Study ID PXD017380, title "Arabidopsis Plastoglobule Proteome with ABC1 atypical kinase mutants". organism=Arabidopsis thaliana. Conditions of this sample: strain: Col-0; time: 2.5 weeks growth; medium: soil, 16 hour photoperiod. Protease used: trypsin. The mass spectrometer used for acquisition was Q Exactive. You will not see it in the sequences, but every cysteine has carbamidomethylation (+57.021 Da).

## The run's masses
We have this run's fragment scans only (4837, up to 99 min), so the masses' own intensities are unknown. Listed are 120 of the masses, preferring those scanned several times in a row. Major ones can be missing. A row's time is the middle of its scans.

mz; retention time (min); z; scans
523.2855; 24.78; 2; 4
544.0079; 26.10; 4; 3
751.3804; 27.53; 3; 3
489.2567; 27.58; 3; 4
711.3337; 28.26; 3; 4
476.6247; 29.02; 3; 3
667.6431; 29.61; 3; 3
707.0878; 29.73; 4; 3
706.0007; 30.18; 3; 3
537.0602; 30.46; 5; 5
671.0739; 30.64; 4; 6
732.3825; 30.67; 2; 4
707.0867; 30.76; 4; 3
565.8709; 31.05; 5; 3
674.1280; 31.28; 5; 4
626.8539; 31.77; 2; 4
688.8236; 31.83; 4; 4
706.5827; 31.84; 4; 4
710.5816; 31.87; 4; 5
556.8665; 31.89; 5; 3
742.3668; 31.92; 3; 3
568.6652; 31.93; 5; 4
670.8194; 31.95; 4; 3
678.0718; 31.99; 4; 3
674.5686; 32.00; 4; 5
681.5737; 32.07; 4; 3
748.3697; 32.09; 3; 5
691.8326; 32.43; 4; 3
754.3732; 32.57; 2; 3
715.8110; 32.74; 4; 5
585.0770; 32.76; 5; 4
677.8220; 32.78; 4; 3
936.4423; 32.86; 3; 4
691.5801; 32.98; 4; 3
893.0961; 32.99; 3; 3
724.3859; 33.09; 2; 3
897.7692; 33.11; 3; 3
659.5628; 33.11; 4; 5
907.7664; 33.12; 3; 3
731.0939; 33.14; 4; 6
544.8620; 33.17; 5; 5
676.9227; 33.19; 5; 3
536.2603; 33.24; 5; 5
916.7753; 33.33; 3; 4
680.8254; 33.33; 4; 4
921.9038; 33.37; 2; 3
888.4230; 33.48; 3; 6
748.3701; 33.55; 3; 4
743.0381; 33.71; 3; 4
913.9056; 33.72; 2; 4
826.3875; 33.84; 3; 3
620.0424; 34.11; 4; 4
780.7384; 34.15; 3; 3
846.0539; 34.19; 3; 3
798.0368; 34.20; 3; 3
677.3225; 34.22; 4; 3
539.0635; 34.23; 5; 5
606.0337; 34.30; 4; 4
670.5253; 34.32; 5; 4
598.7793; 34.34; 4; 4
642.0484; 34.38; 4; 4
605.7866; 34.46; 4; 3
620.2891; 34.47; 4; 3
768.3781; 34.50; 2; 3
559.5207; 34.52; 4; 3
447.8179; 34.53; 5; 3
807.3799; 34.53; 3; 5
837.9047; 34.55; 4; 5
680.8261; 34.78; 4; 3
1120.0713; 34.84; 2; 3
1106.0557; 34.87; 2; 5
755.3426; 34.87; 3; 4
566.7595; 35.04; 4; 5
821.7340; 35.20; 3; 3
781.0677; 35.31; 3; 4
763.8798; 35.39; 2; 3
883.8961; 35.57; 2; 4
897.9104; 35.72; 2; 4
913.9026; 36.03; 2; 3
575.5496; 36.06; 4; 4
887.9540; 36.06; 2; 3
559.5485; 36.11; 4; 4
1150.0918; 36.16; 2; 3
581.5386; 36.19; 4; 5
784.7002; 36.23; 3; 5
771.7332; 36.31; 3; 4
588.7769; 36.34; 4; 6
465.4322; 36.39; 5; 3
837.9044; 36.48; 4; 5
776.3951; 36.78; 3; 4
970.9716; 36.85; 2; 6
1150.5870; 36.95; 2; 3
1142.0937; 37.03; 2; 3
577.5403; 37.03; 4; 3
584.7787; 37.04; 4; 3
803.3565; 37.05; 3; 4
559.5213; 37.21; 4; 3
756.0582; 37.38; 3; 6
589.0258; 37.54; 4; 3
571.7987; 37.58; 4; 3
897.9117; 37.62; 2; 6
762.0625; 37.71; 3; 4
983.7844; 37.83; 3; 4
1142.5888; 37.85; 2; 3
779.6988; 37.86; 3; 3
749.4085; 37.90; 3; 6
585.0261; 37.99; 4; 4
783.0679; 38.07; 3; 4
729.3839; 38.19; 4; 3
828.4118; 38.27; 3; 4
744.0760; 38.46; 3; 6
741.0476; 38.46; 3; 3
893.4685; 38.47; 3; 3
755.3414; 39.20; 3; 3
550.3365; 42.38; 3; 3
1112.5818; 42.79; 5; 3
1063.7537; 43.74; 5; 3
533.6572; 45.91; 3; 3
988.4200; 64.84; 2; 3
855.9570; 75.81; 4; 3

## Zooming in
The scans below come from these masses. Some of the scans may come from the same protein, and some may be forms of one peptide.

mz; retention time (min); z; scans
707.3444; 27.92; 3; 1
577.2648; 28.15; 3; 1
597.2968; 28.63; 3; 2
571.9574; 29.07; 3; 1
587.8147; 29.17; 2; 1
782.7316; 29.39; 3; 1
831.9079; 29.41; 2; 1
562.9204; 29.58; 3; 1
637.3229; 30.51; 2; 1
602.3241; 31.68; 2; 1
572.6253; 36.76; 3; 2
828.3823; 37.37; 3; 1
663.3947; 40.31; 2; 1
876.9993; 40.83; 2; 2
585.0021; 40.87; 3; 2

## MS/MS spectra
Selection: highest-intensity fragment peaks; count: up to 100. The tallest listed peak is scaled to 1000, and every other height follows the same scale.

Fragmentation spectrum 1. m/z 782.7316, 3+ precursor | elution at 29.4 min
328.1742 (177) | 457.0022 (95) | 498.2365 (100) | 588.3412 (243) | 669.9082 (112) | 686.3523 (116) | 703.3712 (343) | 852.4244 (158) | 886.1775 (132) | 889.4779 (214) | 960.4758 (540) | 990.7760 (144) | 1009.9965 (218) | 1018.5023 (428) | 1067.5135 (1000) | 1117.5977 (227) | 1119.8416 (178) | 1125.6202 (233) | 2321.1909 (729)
Matches:
  IVDVSESAGDKQVESVDVQSVR | 0.90
Peaks accounted for: 588.34 [y_5], 703.37 [y_6], 889.48 [y_8], 1018.50 [y_9], 1117.60 [y_10], 852.42 [y_16++], 960.48 [y_18++], 1010.00 [y_19++], 1067.51 [y_20++], 686.35 [y_6-NH3]

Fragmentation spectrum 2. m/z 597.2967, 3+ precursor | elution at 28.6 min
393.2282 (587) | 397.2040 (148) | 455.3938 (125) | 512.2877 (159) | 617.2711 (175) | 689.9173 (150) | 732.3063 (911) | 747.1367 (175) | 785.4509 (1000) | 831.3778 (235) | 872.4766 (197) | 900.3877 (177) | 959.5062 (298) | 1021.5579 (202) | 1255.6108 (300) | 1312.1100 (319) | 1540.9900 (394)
Matches:
  KETEEDVSSPADIIEK | 0.90
Peaks accounted for: 785.45 [y_7], 393.23 [y_7++], 872.48 [y_8], 959.51 [y_9], 617.27 [b_5], 732.31 [b_6], 831.38 [b_7], 900.39 [b_8-H2O]

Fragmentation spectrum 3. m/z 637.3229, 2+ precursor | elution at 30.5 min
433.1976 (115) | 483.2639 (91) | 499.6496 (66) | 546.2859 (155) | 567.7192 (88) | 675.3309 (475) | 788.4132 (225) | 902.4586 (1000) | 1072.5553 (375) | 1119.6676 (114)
Matches:
  NSGINIEIEER | 0.99
Peaks accounted for: 433.20 [y_3], 546.29 [y_4], 675.33 [y_5], 788.41 [y_6], 902.46 [y_7], 1072.56 [y_9]

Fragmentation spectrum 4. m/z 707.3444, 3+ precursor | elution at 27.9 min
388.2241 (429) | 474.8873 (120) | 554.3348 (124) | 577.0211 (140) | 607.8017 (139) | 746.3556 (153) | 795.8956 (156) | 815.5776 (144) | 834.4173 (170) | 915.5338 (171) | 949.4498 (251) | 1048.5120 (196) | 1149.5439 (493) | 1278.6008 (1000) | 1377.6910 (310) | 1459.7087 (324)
Matches:
  ETVAEVNVETVDTEKAEEK | 0.90
Peaks accounted for: 834.42 [y_7], 949.45 [y_8], 1048.51 [y_9], 1149.54 [y_10], 1278.60 [y_11], 1377.69 [y_12], 746.36 [y_13++], 795.90 [y_14++]

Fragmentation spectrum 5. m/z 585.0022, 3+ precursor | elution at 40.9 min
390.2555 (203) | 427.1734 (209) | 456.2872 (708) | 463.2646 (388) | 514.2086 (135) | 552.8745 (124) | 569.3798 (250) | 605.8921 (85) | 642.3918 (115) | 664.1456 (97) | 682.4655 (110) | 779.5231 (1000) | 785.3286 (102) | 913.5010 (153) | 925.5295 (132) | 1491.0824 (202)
Matches:
  FLSPDVDVTPIIPALR | 0.90
Peaks accounted for: 456.29 [y_4], 569.38 [y_5], 682.47 [y_6], 779.52 [y_7], 390.26 [y_7++]

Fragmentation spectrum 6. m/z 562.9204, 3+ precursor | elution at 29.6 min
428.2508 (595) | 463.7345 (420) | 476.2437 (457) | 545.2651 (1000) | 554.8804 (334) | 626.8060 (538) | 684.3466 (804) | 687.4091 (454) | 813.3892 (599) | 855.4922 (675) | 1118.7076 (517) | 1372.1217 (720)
Matches:
  EMSSYYLEHASVDR | 0.90
Peaks accounted for: 476.24 [y_4], 684.35 [y_6], 813.39 [y_7], 463.73 [y_8++], 545.27 [y_9++], 626.81 [y_10++]

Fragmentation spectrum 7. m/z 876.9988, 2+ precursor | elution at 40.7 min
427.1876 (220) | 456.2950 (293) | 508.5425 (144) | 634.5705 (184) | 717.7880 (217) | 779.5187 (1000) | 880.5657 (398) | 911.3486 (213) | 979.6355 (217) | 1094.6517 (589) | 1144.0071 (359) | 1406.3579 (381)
Matches:
  FLSPDVDVTPIIPALR | 0.90
Peaks accounted for: 456.30 [y_4], 779.52 [y_7], 880.57 [y_8], 979.64 [y_9], 427.19 [internal PDVD]

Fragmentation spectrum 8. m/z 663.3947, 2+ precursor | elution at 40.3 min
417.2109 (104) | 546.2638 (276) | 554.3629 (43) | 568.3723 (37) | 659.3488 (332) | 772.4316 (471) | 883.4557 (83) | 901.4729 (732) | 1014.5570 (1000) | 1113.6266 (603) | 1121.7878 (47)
Matches:
  VLVLELLENQR | 0.99
Peaks accounted for: 546.26 [y_4], 659.35 [y_5], 772.43 [y_6], 901.47 [y_7], 1014.56 [y_8], 1113.63 [y_9], 883.46 [y_7-H2O]

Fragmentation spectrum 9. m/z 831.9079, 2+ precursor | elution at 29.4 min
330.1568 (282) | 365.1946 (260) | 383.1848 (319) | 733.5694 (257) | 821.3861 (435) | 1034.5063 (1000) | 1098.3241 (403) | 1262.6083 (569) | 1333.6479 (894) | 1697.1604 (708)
Matches:
  ETVAEVNVETVDTEK | 0.90
Peaks accounted for: 821.39 [y_7], 1034.51 [y_9], 1262.61 [y_11], 1333.65 [y_12]

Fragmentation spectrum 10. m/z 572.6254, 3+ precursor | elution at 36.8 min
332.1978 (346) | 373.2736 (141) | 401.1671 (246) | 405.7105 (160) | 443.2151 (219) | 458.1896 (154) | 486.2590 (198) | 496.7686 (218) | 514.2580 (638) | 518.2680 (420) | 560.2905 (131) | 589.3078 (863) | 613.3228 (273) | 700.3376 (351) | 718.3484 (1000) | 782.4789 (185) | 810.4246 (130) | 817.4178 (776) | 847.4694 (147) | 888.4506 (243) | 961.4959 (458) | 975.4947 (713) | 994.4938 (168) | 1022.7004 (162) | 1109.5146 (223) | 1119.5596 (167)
Matches:
  LAEEAVQSAVEAWGQK | 0.99
Peaks accounted for: 332.20 [y_3], 518.27 [y_4], 589.31 [y_5], 718.35 [y_6], 817.42 [y_7], 888.45 [y_8], 975.49 [y_9], 443.22 [b_4], 514.26 [b_5], 613.32 [b_6], 700.34 [y_6-H2O], 486.26 [a_5], 401.17 [internal AEEA]

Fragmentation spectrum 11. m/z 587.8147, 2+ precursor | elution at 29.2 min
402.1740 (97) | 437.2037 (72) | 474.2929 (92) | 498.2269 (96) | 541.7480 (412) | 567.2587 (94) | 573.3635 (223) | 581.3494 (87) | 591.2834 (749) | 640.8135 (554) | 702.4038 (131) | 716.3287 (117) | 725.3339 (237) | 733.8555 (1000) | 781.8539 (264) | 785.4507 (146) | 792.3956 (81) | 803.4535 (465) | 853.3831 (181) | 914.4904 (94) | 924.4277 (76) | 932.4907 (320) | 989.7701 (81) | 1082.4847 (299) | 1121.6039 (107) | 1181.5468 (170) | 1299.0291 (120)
Matches:
  ELETEVEVVK | 0.99
Peaks accounted for: 474.29 [y_4], 573.36 [y_5], 702.40 [y_6], 803.45 [y_7], 932.49 [y_8], 785.45 [y_7-H2O], 914.49 [y_8-H2O]

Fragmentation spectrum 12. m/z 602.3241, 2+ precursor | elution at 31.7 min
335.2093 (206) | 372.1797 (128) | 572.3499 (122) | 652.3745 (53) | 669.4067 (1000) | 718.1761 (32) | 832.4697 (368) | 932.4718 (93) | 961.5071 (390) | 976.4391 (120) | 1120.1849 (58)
Matches:
  EIEYPGQVLR | 0.90
Peaks accounted for: 572.35 [y_5], 669.41 [y_6], 335.21 [y_6++], 832.47 [y_7], 961.51 [y_8], 372.18 [b_3], 652.37 [y_6-NH3]

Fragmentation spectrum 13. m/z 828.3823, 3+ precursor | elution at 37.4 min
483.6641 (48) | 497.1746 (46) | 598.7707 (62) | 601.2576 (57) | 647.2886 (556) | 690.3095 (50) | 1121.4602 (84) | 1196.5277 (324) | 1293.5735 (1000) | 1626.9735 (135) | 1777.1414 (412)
Matches:
  FNVGGSGAWVTNPPENYESWSGK | 0.60
Peaks accounted for: 1196.53 [y_10], 598.77 [y_10++], 1293.57 [y_11], 647.29 [y_11++], 690.31 [b_8], 601.26 [internal PPENY]

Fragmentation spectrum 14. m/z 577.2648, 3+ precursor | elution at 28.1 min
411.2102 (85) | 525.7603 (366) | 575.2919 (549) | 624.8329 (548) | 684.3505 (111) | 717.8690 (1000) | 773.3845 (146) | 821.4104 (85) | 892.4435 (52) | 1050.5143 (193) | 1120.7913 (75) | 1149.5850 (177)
Matches:
  M(ox)SSSRDTHAGESRHR | 0.60
Peaks accounted for: 684.35 [y_5], 1050.51 [y_9], 525.76 [y_9++]

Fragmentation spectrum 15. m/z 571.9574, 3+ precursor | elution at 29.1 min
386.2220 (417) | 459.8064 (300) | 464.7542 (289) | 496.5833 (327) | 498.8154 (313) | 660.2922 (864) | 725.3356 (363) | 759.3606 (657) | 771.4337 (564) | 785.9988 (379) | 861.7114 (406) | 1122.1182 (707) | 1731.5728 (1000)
Matches:
  KETEGDVPSPADVIEK | 0.60
Peaks accounted for: 771.43 [y_7], 386.22 [y_7++], 660.29 [b_6], 759.36 [b_7]

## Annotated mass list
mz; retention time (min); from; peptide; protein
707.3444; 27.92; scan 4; ETVAEVNVETVDTEKAEEK; Neurofilament protein-like protein (F4J9K9)
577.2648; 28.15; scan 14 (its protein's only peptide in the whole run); M(ox)SSSRDTHAGESRHR (uncertain); Folate-biopterin transporter 7 (A0A5S9WS29), if the peptide is right (rests on one peptide)
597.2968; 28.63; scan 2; KETEEDVSSPADIIEK; Neurofilament protein-like protein (F4J9K9)
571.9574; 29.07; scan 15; KETEGDVPSPADVIEK (uncertain); Neurofilament protein-like protein (F4J9K9), if the peptide is right
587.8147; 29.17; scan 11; ELETEVEVVK; Neurofilament protein-like protein (F4J9K9)
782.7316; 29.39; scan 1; IVDVSESAGDKQVESVDVQSVR; Neurofilament protein-like protein (F4J9K9)
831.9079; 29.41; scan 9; ETVAEVNVETVDTEK; Neurofilament protein-like protein (F4J9K9)
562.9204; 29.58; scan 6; EMSSYYLEHASVDR; EDD1
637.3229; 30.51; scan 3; NSGINIEIEER; EDD1
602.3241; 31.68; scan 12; EIEYPGQVLR; PSBP1
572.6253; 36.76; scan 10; LAEEAVQSAVEAWGQK; SECA1
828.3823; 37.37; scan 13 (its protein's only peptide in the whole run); FNVGGSGAWVTNPPENYESWSGK (uncertain); ENODL2, if the peptide is right (rests on one peptide)
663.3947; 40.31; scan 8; VLVLELLENQR; EDD1
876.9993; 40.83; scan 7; FLSPDVDVTPIIPALR; ABC1K3
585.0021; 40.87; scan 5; FLSPDVDVTPIIPALR; ABC1K3

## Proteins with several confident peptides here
- Scans 1, 2, 4, 9 and 11: 5 peptides of Neurofilament protein-like protein (At3g05900, F4J9K9). These scans cover residues 113-131, 201-222, 260-269 and 448-463 of its 673 residues. Scan 15 may belong here too.
- Scans 3, 6 and 8: 3 peptides of Glycine--tRNA ligase, chloroplastic/mitochondrial 2 (EDD1, Q8L785). These scans cover residues 265-278, 409-419 and 590-600 of its 1067 residues.